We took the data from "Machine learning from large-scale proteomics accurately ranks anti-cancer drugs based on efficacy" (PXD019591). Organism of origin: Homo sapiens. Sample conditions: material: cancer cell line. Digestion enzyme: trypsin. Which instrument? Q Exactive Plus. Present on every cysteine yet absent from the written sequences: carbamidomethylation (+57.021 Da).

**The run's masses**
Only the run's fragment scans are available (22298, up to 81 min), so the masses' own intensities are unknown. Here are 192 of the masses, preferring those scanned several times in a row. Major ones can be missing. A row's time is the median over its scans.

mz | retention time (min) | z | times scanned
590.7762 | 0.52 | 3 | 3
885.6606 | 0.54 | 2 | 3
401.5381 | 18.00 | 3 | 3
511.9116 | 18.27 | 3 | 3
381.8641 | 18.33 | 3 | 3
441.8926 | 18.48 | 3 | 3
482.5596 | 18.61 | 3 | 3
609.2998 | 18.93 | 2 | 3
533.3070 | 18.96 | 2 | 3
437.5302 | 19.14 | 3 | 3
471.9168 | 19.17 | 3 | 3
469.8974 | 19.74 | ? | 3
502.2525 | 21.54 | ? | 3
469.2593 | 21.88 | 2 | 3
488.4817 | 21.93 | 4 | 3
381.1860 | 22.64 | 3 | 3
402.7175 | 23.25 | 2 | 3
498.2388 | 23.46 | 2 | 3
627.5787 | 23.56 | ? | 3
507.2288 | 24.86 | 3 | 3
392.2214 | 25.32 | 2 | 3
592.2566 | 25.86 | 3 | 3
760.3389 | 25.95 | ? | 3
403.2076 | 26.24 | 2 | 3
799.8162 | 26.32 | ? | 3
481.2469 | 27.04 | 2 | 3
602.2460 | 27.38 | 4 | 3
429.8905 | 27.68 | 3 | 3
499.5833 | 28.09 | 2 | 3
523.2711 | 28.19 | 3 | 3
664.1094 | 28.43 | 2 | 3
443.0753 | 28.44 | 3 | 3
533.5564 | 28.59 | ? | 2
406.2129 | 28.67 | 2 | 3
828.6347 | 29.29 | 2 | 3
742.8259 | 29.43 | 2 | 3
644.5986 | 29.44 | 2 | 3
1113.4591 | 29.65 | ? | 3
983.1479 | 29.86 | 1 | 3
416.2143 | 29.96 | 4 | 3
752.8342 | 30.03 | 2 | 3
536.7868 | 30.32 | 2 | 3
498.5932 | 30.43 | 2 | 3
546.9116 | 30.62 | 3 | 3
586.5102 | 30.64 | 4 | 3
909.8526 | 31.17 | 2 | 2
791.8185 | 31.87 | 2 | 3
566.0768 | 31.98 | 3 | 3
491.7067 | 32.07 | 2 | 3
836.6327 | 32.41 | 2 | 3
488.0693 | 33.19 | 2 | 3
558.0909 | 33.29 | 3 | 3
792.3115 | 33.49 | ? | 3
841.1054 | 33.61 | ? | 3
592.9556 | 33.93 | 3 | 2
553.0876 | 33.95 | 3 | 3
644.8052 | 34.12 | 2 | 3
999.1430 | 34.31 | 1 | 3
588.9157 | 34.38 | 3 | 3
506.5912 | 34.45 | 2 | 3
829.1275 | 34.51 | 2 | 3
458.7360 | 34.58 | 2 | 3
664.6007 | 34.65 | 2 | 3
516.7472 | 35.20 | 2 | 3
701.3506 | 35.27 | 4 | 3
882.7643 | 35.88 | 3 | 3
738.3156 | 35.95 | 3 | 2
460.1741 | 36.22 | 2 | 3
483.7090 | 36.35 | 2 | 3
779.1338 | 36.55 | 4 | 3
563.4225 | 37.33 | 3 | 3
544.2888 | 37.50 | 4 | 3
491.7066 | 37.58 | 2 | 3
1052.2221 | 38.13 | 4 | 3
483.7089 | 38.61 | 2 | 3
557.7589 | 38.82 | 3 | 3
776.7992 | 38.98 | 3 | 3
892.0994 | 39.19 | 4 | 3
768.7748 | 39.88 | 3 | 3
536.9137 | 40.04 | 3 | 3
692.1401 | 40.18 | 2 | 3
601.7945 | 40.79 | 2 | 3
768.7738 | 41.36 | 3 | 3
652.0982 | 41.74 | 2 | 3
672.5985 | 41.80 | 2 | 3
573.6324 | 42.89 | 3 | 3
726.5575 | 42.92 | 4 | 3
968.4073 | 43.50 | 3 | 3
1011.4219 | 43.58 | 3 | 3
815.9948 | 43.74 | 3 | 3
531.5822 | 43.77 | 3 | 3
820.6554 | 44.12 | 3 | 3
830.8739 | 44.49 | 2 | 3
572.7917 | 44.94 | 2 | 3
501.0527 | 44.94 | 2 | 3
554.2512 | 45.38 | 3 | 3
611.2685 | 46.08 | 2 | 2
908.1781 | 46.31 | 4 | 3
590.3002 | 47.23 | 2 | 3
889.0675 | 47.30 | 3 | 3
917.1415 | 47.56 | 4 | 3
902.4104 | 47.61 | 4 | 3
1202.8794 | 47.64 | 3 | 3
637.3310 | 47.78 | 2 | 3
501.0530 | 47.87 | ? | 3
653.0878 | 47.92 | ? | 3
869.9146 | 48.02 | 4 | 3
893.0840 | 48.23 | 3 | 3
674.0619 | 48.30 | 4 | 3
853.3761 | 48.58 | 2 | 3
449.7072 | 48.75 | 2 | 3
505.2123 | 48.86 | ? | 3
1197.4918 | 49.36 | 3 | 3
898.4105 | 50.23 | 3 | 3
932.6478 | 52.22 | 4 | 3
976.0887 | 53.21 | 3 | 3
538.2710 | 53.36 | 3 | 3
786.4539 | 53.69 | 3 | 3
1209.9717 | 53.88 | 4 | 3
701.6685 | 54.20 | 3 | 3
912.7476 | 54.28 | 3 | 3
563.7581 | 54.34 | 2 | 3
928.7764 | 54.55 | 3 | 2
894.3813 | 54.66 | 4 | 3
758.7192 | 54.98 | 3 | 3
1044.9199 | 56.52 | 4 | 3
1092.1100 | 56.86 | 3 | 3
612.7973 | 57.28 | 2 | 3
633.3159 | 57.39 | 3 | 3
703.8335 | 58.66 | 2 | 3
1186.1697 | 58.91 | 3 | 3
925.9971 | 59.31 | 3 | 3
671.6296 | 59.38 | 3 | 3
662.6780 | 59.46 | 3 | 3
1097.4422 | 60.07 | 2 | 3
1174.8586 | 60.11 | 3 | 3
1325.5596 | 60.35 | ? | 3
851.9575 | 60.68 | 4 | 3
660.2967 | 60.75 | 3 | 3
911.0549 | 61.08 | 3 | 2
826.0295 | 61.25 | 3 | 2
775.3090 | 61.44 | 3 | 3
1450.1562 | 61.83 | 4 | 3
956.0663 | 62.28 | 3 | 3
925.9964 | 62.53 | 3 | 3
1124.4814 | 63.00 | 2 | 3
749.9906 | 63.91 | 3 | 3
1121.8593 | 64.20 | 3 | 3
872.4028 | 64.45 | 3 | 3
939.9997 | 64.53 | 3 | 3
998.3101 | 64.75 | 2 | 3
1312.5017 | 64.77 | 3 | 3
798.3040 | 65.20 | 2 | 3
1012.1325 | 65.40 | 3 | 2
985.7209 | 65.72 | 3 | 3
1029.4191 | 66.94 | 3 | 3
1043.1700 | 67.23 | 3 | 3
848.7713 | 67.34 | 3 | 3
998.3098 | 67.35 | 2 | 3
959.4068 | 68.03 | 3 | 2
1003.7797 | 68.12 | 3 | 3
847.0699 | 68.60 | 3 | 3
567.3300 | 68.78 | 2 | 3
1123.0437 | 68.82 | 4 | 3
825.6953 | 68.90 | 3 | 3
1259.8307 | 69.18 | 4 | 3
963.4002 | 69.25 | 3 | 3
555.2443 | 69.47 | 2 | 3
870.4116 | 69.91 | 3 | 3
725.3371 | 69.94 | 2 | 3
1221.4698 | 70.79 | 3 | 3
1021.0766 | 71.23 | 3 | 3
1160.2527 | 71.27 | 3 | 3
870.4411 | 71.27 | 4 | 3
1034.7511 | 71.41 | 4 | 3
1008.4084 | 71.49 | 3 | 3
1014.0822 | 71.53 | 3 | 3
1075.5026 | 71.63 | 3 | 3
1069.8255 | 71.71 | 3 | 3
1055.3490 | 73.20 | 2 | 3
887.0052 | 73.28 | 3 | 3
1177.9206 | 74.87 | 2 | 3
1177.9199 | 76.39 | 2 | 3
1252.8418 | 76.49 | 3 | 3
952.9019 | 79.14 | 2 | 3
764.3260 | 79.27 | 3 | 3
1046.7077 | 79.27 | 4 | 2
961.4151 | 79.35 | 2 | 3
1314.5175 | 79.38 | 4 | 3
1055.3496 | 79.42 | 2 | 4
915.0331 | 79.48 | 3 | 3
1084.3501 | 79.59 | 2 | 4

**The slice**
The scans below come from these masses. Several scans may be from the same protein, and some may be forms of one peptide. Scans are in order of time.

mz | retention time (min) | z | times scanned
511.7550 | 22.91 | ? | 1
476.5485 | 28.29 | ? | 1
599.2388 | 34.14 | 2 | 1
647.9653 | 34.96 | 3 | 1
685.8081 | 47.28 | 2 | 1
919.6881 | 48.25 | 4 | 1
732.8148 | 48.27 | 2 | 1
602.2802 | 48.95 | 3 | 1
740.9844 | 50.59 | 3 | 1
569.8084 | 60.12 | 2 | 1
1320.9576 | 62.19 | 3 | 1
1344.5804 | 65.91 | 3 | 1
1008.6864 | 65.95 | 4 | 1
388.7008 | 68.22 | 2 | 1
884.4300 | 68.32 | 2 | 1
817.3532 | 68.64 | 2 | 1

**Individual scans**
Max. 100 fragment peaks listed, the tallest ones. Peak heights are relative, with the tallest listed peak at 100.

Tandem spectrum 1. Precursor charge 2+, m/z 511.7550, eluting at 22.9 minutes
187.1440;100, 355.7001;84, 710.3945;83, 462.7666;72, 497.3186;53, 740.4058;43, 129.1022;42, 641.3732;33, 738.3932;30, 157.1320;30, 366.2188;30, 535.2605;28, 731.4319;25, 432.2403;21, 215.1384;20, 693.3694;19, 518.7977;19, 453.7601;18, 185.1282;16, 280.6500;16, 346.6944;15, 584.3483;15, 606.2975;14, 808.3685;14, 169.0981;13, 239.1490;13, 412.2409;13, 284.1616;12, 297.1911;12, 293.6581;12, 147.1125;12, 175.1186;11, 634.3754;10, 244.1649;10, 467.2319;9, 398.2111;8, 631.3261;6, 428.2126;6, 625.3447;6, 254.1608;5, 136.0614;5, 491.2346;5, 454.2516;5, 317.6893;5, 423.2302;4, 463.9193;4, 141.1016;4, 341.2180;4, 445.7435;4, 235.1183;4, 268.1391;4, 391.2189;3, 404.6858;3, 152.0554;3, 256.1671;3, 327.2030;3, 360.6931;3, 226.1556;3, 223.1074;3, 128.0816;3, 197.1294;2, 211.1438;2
Identified fragments: y1 147.1125 | y2 244.1649 | y4 497.3186 | y5 584.3483 | y6 641.3732 | y7 808.3685 | y7++ 404.6858 | b2 215.1384 | y1-H2O 129.1022 | y2-H2O 226.1556 | y7-H3PO4 710.3945 | y7-H3PO4++ 355.7001 | y8-H3PO4++ 412.2409 | b2-H2O 197.1294 | b3-H3PO4 284.1616 | b5-H3PO4 428.2126 | a2 187.1440 | prec-H3PO4++ 462.7666 | internal PR 254.1608 | internal GSPR 398.2111
Top hit: TLS[+79.9663]GSPRPK, probability 99%
Source protein: CDK5 and ABL1 enzyme substrate 1 (CABLES1, Q8TDN4)

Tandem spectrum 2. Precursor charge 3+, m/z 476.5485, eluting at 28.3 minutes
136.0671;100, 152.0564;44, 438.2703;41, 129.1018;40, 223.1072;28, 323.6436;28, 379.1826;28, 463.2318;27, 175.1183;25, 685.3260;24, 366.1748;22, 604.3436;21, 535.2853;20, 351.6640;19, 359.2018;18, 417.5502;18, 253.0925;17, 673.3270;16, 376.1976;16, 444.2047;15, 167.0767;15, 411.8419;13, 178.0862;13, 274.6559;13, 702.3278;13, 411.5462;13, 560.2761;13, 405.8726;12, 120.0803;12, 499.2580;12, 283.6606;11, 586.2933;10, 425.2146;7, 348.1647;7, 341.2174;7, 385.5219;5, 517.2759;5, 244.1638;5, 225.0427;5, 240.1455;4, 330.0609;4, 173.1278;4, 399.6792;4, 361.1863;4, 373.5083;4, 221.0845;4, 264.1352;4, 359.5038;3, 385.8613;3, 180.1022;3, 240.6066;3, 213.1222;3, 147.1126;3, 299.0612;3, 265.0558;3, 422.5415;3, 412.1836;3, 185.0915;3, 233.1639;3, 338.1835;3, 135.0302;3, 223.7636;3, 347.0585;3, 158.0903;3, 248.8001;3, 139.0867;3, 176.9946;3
Identified fragments: y1 175.1183 | y3 359.2018 | y3++ 180.1022 | b2 253.0925 | b3 366.1748 | b4 463.2318 | b5 560.2761 | y1-NH3 158.0903 | y5-H3PO4 499.2580 | y6-H3PO4 586.2933 | y7-H3PO4 673.3270 | b3-H2O 348.1647 | a3 338.1835
Top hit: DHLPPPSSAS[+79.9663]PSR, probability 55% or DHLPPPSS[+79.9663]ASPSR, probability 35% or DHLPPPS[+79.9663]SASPSR, probability 5%
Source protein: UV-stimulated scaffold protein A (UVSSA, Q2YD98)

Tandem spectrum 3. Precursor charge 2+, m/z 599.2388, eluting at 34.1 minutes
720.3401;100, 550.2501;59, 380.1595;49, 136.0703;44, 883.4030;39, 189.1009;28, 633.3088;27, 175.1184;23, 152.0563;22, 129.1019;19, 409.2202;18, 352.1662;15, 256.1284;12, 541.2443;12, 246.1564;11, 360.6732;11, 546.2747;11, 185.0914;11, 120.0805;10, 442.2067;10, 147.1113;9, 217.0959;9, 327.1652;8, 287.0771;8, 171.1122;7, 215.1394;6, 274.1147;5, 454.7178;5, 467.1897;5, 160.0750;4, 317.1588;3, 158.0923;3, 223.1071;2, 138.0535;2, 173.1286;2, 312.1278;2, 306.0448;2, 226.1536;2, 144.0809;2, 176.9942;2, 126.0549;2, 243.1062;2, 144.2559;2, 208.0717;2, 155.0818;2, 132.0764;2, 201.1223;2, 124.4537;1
Identified fragments: y1 175.1184 | y2 246.1564 | y3 409.2202 | y4 546.2747 | y5 633.3088 | y5++ 317.1588 | y6 720.3401 | y6++ 360.6732 | y7 883.4030 | y7++ 442.2067 | y1-NH3 158.0923 | y6-NH3++ 352.1662 | b2-H3PO4 217.0959 | b3-H3PO4 380.1595 | b4-H3PO4 467.1897 | a2 287.0771 | prec-H3PO4++ 550.2501 | internal SSH 312.1278 | Imm-F 120.0805
Top hit: S[+79.9663]FYSSHYAR, probability 99%
Source protein: Periphilin-1 (PPHLN1, Q8NEY8)

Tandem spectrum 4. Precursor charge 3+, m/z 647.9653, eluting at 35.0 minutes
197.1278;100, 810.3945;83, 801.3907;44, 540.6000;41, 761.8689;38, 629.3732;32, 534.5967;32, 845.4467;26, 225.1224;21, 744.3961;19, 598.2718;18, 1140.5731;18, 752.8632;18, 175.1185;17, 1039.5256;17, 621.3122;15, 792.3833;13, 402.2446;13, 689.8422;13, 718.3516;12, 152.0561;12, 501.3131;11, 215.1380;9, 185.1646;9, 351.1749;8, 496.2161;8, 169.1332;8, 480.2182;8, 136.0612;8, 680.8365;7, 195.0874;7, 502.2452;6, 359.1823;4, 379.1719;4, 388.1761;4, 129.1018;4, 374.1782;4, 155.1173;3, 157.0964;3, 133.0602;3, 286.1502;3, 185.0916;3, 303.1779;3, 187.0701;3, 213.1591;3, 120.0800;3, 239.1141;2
Identified fragments: y1 175.1185 | y2 303.1779 | y3 402.2446 | y4 501.3131 | y5 629.3732 | y6 744.3961 | y7 845.4467 | y9 1039.5256 | y10 1140.5731 | y11++ 621.3122 | y12++ 689.8422 | y13++ 718.3516 | y14++ 761.8689 | y15++ 810.3945 | y15+++ 540.6000 | y2-NH3 286.1502 | y12-H2O++ 680.8365 | y14-H2O++ 752.8632 | y15-H2O++ 801.3907 | b2-H3PO4 225.1224 | internal PS-CO 157.0964 | internal PS 185.0916 | internal GH 195.0874 | internal HT 239.1141 | internal PSGH 379.1719 | internal PSGHT 480.2182
Top hit: [+42.0106]-S[+79.9663]LPSGHTTGHTDQVVQR, probability 90% or [+42.0106]-SLPS[+79.9663]GHTTGHTDQVVQR, probability 10%
Source protein: Nuclear RNA export factor 3 (NXF3, Q9H4D5)

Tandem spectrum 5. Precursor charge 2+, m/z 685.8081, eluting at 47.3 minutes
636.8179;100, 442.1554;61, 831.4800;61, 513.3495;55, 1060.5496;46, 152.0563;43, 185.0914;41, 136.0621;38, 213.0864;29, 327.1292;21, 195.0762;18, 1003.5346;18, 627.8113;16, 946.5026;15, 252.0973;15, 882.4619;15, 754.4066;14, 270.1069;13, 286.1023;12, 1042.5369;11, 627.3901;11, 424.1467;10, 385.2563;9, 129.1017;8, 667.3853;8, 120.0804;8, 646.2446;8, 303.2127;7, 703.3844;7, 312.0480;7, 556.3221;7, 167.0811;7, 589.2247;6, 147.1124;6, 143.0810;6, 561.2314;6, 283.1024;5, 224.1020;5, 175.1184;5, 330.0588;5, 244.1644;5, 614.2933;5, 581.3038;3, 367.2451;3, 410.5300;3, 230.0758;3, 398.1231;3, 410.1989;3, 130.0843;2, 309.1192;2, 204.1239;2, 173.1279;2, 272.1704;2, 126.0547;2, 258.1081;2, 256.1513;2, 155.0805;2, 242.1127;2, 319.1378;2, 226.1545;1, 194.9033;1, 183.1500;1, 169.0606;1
Identified fragments: y1 147.1124 | y2 303.2127 | y4 513.3495 | y5 627.3901 | y7 831.4800 | y8 946.5026 | y9 1003.5346 | y10 1060.5496 | y11++ 581.3038 | y1-H2O 129.1017 | y1-NH3 130.0843 | y6-NH3 667.3853 | y10-H2O 1042.5369 | b2-H3PO4 213.0864 | b3-H3PO4 270.1069 | b4-H3PO4 327.1292 | b5-H3PO4 442.1554 | b6-H3PO4 589.2247 | b7-H3PO4 646.2446 | prec-H3PO4++ 636.8179 | internal GGD 230.0758 | internal FGN 319.1378 | internal PLR 367.2451 | Imm-F 120.0804
Top hit: [+42.0106]-S[+79.9663]TGGDFGNPLRK, probability 95% or [+42.0106]-ST[+79.9663]GGDFGNPLRK, probability 5%
Source protein: Ras-related protein Rab-6A (RAB6A, P20340)

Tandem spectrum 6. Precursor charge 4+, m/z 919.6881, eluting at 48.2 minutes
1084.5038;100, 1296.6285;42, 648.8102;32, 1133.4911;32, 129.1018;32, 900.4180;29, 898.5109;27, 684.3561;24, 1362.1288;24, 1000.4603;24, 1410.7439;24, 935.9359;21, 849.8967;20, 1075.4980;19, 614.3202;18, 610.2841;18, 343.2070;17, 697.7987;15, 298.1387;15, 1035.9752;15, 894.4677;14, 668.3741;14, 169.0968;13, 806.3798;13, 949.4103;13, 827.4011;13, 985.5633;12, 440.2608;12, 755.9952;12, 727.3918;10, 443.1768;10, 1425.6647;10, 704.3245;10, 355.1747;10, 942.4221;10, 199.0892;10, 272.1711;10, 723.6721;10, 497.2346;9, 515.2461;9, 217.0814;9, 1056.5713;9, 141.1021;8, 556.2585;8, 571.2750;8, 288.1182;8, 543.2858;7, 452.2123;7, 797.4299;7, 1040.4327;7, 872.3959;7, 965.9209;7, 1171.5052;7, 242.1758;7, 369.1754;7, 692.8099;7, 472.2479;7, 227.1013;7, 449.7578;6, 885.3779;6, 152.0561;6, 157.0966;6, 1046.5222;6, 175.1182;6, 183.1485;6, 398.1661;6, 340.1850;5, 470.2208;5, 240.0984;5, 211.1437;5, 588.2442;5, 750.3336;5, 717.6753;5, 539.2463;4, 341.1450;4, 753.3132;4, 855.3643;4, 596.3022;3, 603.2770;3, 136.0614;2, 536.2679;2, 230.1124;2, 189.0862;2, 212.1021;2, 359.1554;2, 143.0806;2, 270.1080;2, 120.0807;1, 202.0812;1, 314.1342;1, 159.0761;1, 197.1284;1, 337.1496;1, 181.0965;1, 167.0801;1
Identified fragments: y1 175.1182 | y2 272.1711 | y3 343.2070 | y4 472.2479 | y5 543.2858 | y13++ 697.7987 | y16++ 855.3643 | y18++ 949.4103 | y22++ 1133.4911 | y22+++ 755.9952 | b2 157.0966 | b6 515.2461 | b7 614.3202 | b8 727.3918 | b14 1410.7439 | y9-H3PO4 827.4011 | y10-H3PO4 942.4221 | y13-H3PO4 1296.6285 | y13-H3PO4++ 648.8102 | y14-H3PO4 1425.6647 | y14-H2O++ 753.3132 | y16-H3PO4++ 806.3798 | y17-H3PO4++ 849.8967 | y18-H3PO4++ 900.4180 | y19-H3PO4++ 935.9359 | y20-H3PO4++ 1000.4603 | y20-H2O++ 1040.4327 | y21-H3PO4++ 1035.9752 | y22-H3PO4++ 1084.5038 | y27-H3PO4++ 1362.1288 | b6-H2O 497.2346 | b7-H2O 596.3022 | a2 129.1018 | internal PA-CO 141.1021 | internal AA 143.0806 | internal SA 159.0761 | internal PA 169.0968 | internal LP-CO 183.1485 | internal TS 189.0862 | internal LP 211.1437 | internal SAA-H2O 212.1021 | internal SE 217.0814 | internal EP 227.1013 | internal SAA 230.1124 | internal SEA-H2O 270.1080 | internal SEA 288.1182 | internal PAE 298.1387 | internal PSE 314.1342 | internal ELP 340.1850 | internal SEAA 359.1554 | internal PAEA 369.1754 | internal PSEE 443.1768 | internal PEKD 470.2208 | internal PSEEL 556.2585
Top hit: GVSEAAVLKPSEELPAEATSSVEPEKDS[+79.9663]GSAAEAPR, probability 55% or GVSEAAVLKPSEELPAEATSSVEPEKDSGS[+79.9663]AAEAPR, probability 45%
Source protein: SR-related and CTD-associated factor 4 (SCAF4, O95104)

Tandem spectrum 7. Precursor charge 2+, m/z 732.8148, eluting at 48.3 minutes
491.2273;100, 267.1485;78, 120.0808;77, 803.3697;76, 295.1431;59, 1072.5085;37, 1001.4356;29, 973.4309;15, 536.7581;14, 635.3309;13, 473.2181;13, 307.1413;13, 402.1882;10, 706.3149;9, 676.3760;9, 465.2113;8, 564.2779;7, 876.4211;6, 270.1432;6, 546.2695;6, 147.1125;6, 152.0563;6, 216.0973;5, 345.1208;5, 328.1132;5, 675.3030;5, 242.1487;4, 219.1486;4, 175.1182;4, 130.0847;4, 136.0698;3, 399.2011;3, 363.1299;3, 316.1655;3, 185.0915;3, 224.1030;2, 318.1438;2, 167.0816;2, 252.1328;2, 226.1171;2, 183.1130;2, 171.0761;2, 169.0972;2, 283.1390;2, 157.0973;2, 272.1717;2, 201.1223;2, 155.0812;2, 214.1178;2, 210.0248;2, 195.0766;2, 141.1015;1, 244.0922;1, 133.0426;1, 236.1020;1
Identified fragments: y1 147.1125 | y2 307.1413 | y4 491.2273 | y6 706.3149 | y7 803.3697 | y7++ 402.1882 | b2 295.1431 | y1-NH3 130.0847 | y4-H2O 473.2181 | y9-H3PO4 973.4309 | y10-H3PO4 1072.5085 | y10-H3PO4++ 536.7581 | b5-H3PO4 564.2779 | b8-H3PO4 876.4211 | a2 267.1485 | internal PS-CO 157.0973 | internal PS-H2O 167.0816 | internal PS 185.0915 | internal SQ 216.0973 | internal QP 226.1171 | internal PSC 345.1208 | Imm-F 120.0808 | Imm-C(cam) 133.0426
Top hit: FFVS[+79.9663]TPSQPSCK, probability 95% or FFVST[+79.9663]PSQPSCK, probability 5%
Source protein: Transient receptor potential cation channel subfamily M member 7 (TRPM7, Q96QT4)

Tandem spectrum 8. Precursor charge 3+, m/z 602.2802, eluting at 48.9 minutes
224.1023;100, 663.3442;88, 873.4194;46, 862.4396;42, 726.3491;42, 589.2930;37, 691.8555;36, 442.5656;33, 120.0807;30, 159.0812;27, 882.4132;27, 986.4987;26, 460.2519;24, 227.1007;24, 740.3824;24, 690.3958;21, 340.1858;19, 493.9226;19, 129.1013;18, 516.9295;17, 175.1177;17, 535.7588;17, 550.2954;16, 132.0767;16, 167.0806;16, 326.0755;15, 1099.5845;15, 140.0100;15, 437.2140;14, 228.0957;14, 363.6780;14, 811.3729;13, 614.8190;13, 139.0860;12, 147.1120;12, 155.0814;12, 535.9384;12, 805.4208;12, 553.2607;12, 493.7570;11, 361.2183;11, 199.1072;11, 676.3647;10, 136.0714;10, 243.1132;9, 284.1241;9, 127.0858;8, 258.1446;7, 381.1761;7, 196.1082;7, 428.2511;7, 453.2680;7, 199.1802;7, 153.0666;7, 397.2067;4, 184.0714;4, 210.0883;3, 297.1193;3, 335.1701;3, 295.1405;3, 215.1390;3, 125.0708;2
Identified fragments: y1 147.1120 | y4 460.2519 | y5 589.2930 | y6 726.3491 | y6++ 363.6780 | y7 873.4194 | y7++ 437.2140 | y8 986.4987 | y8++ 493.7570 | y9 1099.5845 | y9++ 550.2954 | y10++ 614.8190 | y11++ 663.3442 | y12++ 691.8555 | y13++ 740.3824 | y13+++ 493.9226 | b3 326.0755 | y1-H2O 129.1013 | y2-NH3 258.1446 | b3-H3PO4 228.0957 | internal PG-CO 127.0858 | internal PG 155.0814 | internal PE-CO 199.1072 | internal PE 227.1007 | internal GPE 284.1241 | internal PEL 340.1858 | internal PGPE 381.1761 | internal GPEL 397.2067 | internal PELL 453.2680 | Imm-F 120.0807
Top hit: TGS[+79.9663]PGPELLFHEGQQK, probability 70% or T[+79.9663]GSPGPELLFHEGQQK, probability 30%
Source protein: Zinc finger MYM-type protein 3 (ZMYM3, Q14202)

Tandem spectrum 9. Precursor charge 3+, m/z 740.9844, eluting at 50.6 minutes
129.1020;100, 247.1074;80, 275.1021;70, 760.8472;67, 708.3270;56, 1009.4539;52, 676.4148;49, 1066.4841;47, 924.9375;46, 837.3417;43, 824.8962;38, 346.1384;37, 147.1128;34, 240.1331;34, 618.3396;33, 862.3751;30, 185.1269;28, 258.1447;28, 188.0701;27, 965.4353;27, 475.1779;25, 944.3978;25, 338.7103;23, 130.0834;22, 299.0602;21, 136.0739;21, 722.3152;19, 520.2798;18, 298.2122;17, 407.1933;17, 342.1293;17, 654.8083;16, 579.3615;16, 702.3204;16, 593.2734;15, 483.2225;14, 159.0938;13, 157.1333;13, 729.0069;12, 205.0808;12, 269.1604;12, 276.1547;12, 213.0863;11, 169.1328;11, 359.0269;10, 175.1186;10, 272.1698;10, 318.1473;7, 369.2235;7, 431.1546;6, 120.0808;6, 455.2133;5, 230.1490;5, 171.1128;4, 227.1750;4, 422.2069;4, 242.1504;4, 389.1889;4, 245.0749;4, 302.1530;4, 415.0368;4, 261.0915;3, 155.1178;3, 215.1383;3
Identified fragments: y1 147.1128 | y2 276.1547 | y3 407.1933 | y4 593.2734 | y5 722.3152 | y6 837.3417 | y7 965.4353 | y7++ 483.2225 | y8 1066.4841 | y10++ 654.8083 | y12++ 760.8472 | y13++ 824.8962 | y15++ 924.9375 | y1-H2O 129.1020 | y2-H2O 258.1447 | b2-H3PO4 275.1021 | b3-H3PO4 346.1384 | b4-H3PO4 475.1779 | b8-H3PO4 944.3978 | prec-H3PO4+++ 708.3270 | internal PD 213.0863 | internal IT 215.1383 | internal TK 230.1490 | internal DE 245.0749 | internal ME 261.0915 | internal PDE 342.1293 | internal DEW 431.1546 | internal PDEI 455.2133 | Imm-Y 136.0739 | Imm-W 159.0938
Top hit: [+42.0106]-S[+79.9663]YAEKPDEITKDEWMEK, probability 99%
Source protein: Glucose-induced degradation protein 8 homolog (GID8, Q9NWU2)

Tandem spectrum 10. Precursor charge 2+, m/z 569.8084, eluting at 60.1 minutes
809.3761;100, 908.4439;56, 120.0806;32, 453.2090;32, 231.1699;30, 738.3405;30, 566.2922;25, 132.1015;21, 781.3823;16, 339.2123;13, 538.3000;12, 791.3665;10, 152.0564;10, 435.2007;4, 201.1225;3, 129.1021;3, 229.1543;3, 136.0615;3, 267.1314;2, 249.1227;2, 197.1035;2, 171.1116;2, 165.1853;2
Identified fragments: y1 132.1015 | y2 231.1699 | b4 453.2090 | b5 566.2922 | b7 738.3405 | b8 809.3761 | b9 908.4439 | b4-H2O 435.2007 | b8-H2O 791.3665 | a2 201.1225 | a5 538.3000 | a8 781.3823 | internal IG 171.1116
Top hit: DLSHIGDAVVI, probability 99%
Source protein: Proliferating cell nuclear antigen (PCNA, P12004)

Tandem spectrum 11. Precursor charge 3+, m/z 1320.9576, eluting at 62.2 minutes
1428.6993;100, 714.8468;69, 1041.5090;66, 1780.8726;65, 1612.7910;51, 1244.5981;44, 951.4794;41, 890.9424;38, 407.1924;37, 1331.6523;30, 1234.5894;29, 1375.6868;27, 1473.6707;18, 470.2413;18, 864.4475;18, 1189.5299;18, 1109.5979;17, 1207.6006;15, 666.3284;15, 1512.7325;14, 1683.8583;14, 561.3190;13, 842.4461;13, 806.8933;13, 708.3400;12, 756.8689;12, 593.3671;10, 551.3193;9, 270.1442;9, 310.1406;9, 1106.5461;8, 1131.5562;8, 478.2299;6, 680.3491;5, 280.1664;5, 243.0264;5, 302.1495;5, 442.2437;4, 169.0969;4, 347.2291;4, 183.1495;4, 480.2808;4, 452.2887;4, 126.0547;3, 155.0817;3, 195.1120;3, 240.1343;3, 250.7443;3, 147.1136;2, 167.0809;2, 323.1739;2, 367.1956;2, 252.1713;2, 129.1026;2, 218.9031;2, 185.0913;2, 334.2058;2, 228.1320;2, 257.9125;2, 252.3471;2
Identified fragments: y1 147.1136 | y3 347.2291 | y5 551.3193 | y8 864.4475 | y9 951.4794 | y12 1234.5894 | y13 1331.6523 | y13++ 666.3284 | y14 1428.6993 | y14++ 714.8468 | y16 1612.7910 | y16++ 806.8933 | y18 1780.8726 | y18++ 890.9424 | y21++ 1041.5090 | y25++ 1244.5981 | b13 1473.6707 | y1-H2O 129.1026 | b3-H3PO4 270.1442 | b4-H3PO4 367.1956 | b5-H3PO4 480.2808 | b6-H3PO4 593.3671 | b11-H3PO4 1207.6006 | b13-H3PO4 1375.6868 | internal PG 155.0817 | internal SP-H2O 167.0809 | internal PA 169.0969 | internal SP 185.0913 | internal PP 195.1120 | internal PGF 302.1495 | internal PPD 310.1406 | internal PPPD 407.1924 | internal PGFPA 470.2413 | internal PPPAD 478.2299
Top hit: S[+79.9663]LSPILPGRHS[+79.9663]PAPPPDPGFPAPSPPPADSPSEGFSLK, probability 50% or SLS[+79.9663]PILPGRHS[+79.9663]PAPPPDPGFPAPSPPPADSPSEGFSLK, probability 40%
Source protein: Rho guanine nucleotide exchange factor 18 (ARHGEF18, Q6ZSZ5)

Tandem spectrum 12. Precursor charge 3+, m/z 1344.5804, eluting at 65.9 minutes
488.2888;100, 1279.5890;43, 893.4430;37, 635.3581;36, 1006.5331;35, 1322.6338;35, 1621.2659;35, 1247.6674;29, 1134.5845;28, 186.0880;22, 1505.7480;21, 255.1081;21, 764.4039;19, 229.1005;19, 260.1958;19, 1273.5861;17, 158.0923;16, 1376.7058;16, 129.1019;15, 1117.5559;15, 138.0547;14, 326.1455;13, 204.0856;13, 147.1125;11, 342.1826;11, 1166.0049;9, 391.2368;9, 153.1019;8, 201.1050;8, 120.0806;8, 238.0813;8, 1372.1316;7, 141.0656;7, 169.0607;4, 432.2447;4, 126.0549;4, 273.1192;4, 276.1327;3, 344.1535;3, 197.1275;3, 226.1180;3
Identified fragments: y1 147.1125 | y2 260.1958 | y3 391.2368 | y4 488.2888 | y5 635.3581 | y6 764.4039 | y7 893.4430 | y8 1006.5331 | y9 1134.5845 | y10 1247.6674 | y11 1376.7058 | y12 1505.7480 | b2 186.0880 | b3 273.1192 | b4 344.1535 | y1-H2O 129.1019 | y9-NH3 1117.5559 | b2-NH3 169.0607 | b3-H2O 255.1081 | b4-H2O 326.1455 | a2 158.0923 | internal PM-CO 201.1050 | internal PM 229.1005 | internal FQ 276.1327 | internal PML 342.1826 | Imm-F 120.0806
Top hit: NASAS[+79.9663]FQELEDKKELS[+79.9663]EESEDEELQLEEFPMLK, probability 30% or NASAS[+79.9663]FQELEDKKELSEES[+79.9663]EDEELQLEEFPMLK, probability 30% or NASASFQELEDKKELS[+79.9663]EES[+79.9663]EDEELQLEEFPMLK, probability 25%
Source protein: DnaJ homolog subfamily C member 2 (DNAJC2, Q99543)

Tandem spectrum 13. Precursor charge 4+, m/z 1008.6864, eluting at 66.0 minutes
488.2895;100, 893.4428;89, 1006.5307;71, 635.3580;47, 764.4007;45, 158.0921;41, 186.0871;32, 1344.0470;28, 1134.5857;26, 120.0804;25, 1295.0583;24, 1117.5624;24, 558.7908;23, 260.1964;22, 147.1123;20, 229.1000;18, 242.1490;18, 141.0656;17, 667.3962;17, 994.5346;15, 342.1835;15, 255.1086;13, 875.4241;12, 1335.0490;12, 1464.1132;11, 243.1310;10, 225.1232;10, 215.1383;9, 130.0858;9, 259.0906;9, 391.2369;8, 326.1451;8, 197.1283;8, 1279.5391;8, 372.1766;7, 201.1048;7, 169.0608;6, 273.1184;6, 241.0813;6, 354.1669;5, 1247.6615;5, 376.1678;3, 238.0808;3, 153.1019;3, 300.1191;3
Identified fragments: y1 147.1123 | y2 260.1964 | y3 391.2369 | y4 488.2895 | y5 635.3580 | y6 764.4007 | y7 893.4428 | y8 1006.5307 | y9 1134.5857 | y10 1247.6615 | b2 186.0871 | b3 273.1184 | y1-NH3 130.0858 | y9-NH3 1117.5624 | y9-H2O++ 558.7908 | b2-NH3 169.0608 | b3-H2O 255.1086 | b4-H2O 326.1451 | b23-H3PO4++ 1344.0470 | a2 158.0921 | internal PM-CO 201.1048 | internal PM 229.1000 | internal EE-H2O 241.0813 | internal LQ 242.1490 | internal EE 259.0906 | internal PML 342.1835 | internal ELE-H2O 354.1669 | internal ELE 372.1766 | internal FPM 376.1678 | Imm-F 120.0804
Top hit: NASAS[+79.9663]FQELEDKKELS[+79.9663]EESEDEELQLEEFPMLK, probability 25% or NASASFQELEDKKELS[+79.9663]EES[+79.9663]EDEELQLEEFPMLK, probability 25% or NASAS[+79.9663]FQELEDKKELSEES[+79.9663]EDEELQLEEFPMLK, probability 20% or NAS[+79.9663]ASFQELEDKKELS[+79.9663]EESEDEELQLEEFPMLK, probability 5%
Source protein: DnaJ homolog subfamily C member 2 (DNAJC2, Q99543), if the peptide is right

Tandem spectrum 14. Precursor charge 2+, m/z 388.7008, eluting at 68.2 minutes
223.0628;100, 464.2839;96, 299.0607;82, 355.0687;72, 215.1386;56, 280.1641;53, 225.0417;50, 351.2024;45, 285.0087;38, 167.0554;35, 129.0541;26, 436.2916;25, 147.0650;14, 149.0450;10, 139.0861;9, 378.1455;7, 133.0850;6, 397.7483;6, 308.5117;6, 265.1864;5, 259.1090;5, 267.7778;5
Identified fragments: none made
Top hit: unknown

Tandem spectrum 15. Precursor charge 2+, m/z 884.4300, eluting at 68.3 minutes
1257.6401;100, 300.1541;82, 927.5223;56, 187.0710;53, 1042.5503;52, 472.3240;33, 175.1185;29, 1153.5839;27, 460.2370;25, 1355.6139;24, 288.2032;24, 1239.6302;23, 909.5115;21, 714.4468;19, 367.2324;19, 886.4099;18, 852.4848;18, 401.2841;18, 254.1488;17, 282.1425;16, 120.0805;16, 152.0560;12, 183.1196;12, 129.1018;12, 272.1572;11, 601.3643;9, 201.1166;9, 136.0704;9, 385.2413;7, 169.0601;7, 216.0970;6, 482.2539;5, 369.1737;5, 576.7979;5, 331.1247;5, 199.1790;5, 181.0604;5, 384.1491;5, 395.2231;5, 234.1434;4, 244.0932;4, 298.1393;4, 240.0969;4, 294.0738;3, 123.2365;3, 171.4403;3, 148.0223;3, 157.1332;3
Identified fragments: y1 175.1185 | y2 288.2032 | y3 401.2841 | y4 472.3240 | y5 601.3643 | y6 714.4468 | y12 1355.6139 | b2 187.0710 | b3 300.1541 | y9-H3PO4 927.5223 | y10-H3PO4 1042.5503 | y12-H3PO4 1257.6401 | b2-H2O 169.0601 | b3-H2O 282.1425 | b4-H2O 395.2231 | b5-H2O 482.2539 | a3 272.1572 | internal SQ 216.0970 | internal QD 244.0932 | internal SQD 331.1247
Top hit: EGLISQDGS[+79.9663]SLEALLR, probability 50% or EGLISQDGSS[+79.9663]LEALLR, probability 45%
Source protein: Zinc finger protein ubi-d4 (DPF2, Q92785)

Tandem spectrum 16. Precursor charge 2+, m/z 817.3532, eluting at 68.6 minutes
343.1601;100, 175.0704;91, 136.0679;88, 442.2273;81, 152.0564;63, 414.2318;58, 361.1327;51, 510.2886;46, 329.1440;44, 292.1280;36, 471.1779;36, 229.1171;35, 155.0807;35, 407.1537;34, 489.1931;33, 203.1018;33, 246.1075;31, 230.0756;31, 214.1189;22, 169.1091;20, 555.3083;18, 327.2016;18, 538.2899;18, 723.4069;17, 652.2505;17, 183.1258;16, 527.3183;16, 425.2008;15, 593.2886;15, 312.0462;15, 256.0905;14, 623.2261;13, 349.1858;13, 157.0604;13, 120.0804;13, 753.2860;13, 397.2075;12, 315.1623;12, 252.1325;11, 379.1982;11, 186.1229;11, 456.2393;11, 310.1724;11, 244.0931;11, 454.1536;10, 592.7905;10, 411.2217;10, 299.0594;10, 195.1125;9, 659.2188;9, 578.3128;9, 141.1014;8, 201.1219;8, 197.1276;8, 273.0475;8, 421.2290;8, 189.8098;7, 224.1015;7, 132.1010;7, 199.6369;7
Identified fragments: y2 273.0475 | b2 229.1171 | b3 343.1601 | b4 442.2273 | b5 555.3083 | y2-H3PO4 175.0704 | y3-H3PO4 246.1075 | y4-H3PO4 361.1327 | y5-H3PO4 489.1931 | y6-H3PO4 652.2505 | b4-NH3 425.2008 | b5-NH3 538.2899 | a2 201.1219 | a3 315.1623 | a4 414.2318 | a5 527.3183 | internal NVL 327.2016 | internal DNV 329.1440 | internal YQD 407.1537
Top hit: LDNVLLDTYQDASS[+79.9663], probability 75% or LDNVLLDTYQDAS[+79.9663]S, probability 25%
Source protein: O-phosphoseryl-tRNA(Sec) selenium transferase (SEPSECS, Q9HD40)

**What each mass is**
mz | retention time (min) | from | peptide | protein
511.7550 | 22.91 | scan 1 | TLS[+79.9663]GSPRPK | CABLES1
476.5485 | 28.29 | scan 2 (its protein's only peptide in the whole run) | DHLPPPSSAS[+79.9663]PSR (site uncertain) | UVSSA (rests on one peptide)
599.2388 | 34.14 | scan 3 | S[+79.9663]FYSSHYAR | PPHLN1
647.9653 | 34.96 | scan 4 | [+42.0106]-S[+79.9663]LPSGHTTGHTDQVVQR (site uncertain) | NXF3
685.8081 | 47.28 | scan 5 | [+42.0106]-S[+79.9663]TGGDFGNPLRK (site uncertain) | RAB6A
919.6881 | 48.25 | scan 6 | GVSEAAVLKPSEELPAEATSSVEPEKDS[+79.9663]GSAAEAPR (site uncertain) | SCAF4
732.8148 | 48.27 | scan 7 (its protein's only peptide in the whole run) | FFVS[+79.9663]TPSQPSCK (site uncertain) | TRPM7 (rests on one peptide)
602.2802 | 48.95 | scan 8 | TGS[+79.9663]PGPELLFHEGQQK (site uncertain) | ZMYM3
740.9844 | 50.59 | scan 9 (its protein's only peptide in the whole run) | [+42.0106]-S[+79.9663]YAEKPDEITKDEWMEK | GID8 (rests on one peptide)
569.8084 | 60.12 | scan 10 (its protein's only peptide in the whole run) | DLSHIGDAVVI | PCNA (rests on one peptide)
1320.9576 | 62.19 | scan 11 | S[+79.9663]LSPILPGRHS[+79.9663]PAPPPDPGFPAPSPPPADSPSEGFSLK (site uncertain) | ARHGEF18
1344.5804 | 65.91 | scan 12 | NASAS[+79.9663]FQELEDKKELS[+79.9663]EESEDEELQLEEFPMLK (site uncertain) | DNAJC2
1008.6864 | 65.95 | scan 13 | NASAS[+79.9663]FQELEDKKELS[+79.9663]EESEDEELQLEEFPMLK (only a guess) | DNAJC2, if the peptide is right
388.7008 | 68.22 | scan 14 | unknown | -
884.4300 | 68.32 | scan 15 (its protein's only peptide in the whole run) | EGLISQDGS[+79.9663]SLEALLR (site uncertain) | DPF2 (rests on one peptide)
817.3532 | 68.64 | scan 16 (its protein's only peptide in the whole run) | LDNVLLDTYQDASS[+79.9663] (site uncertain) | SEPSECS (rests on one peptide)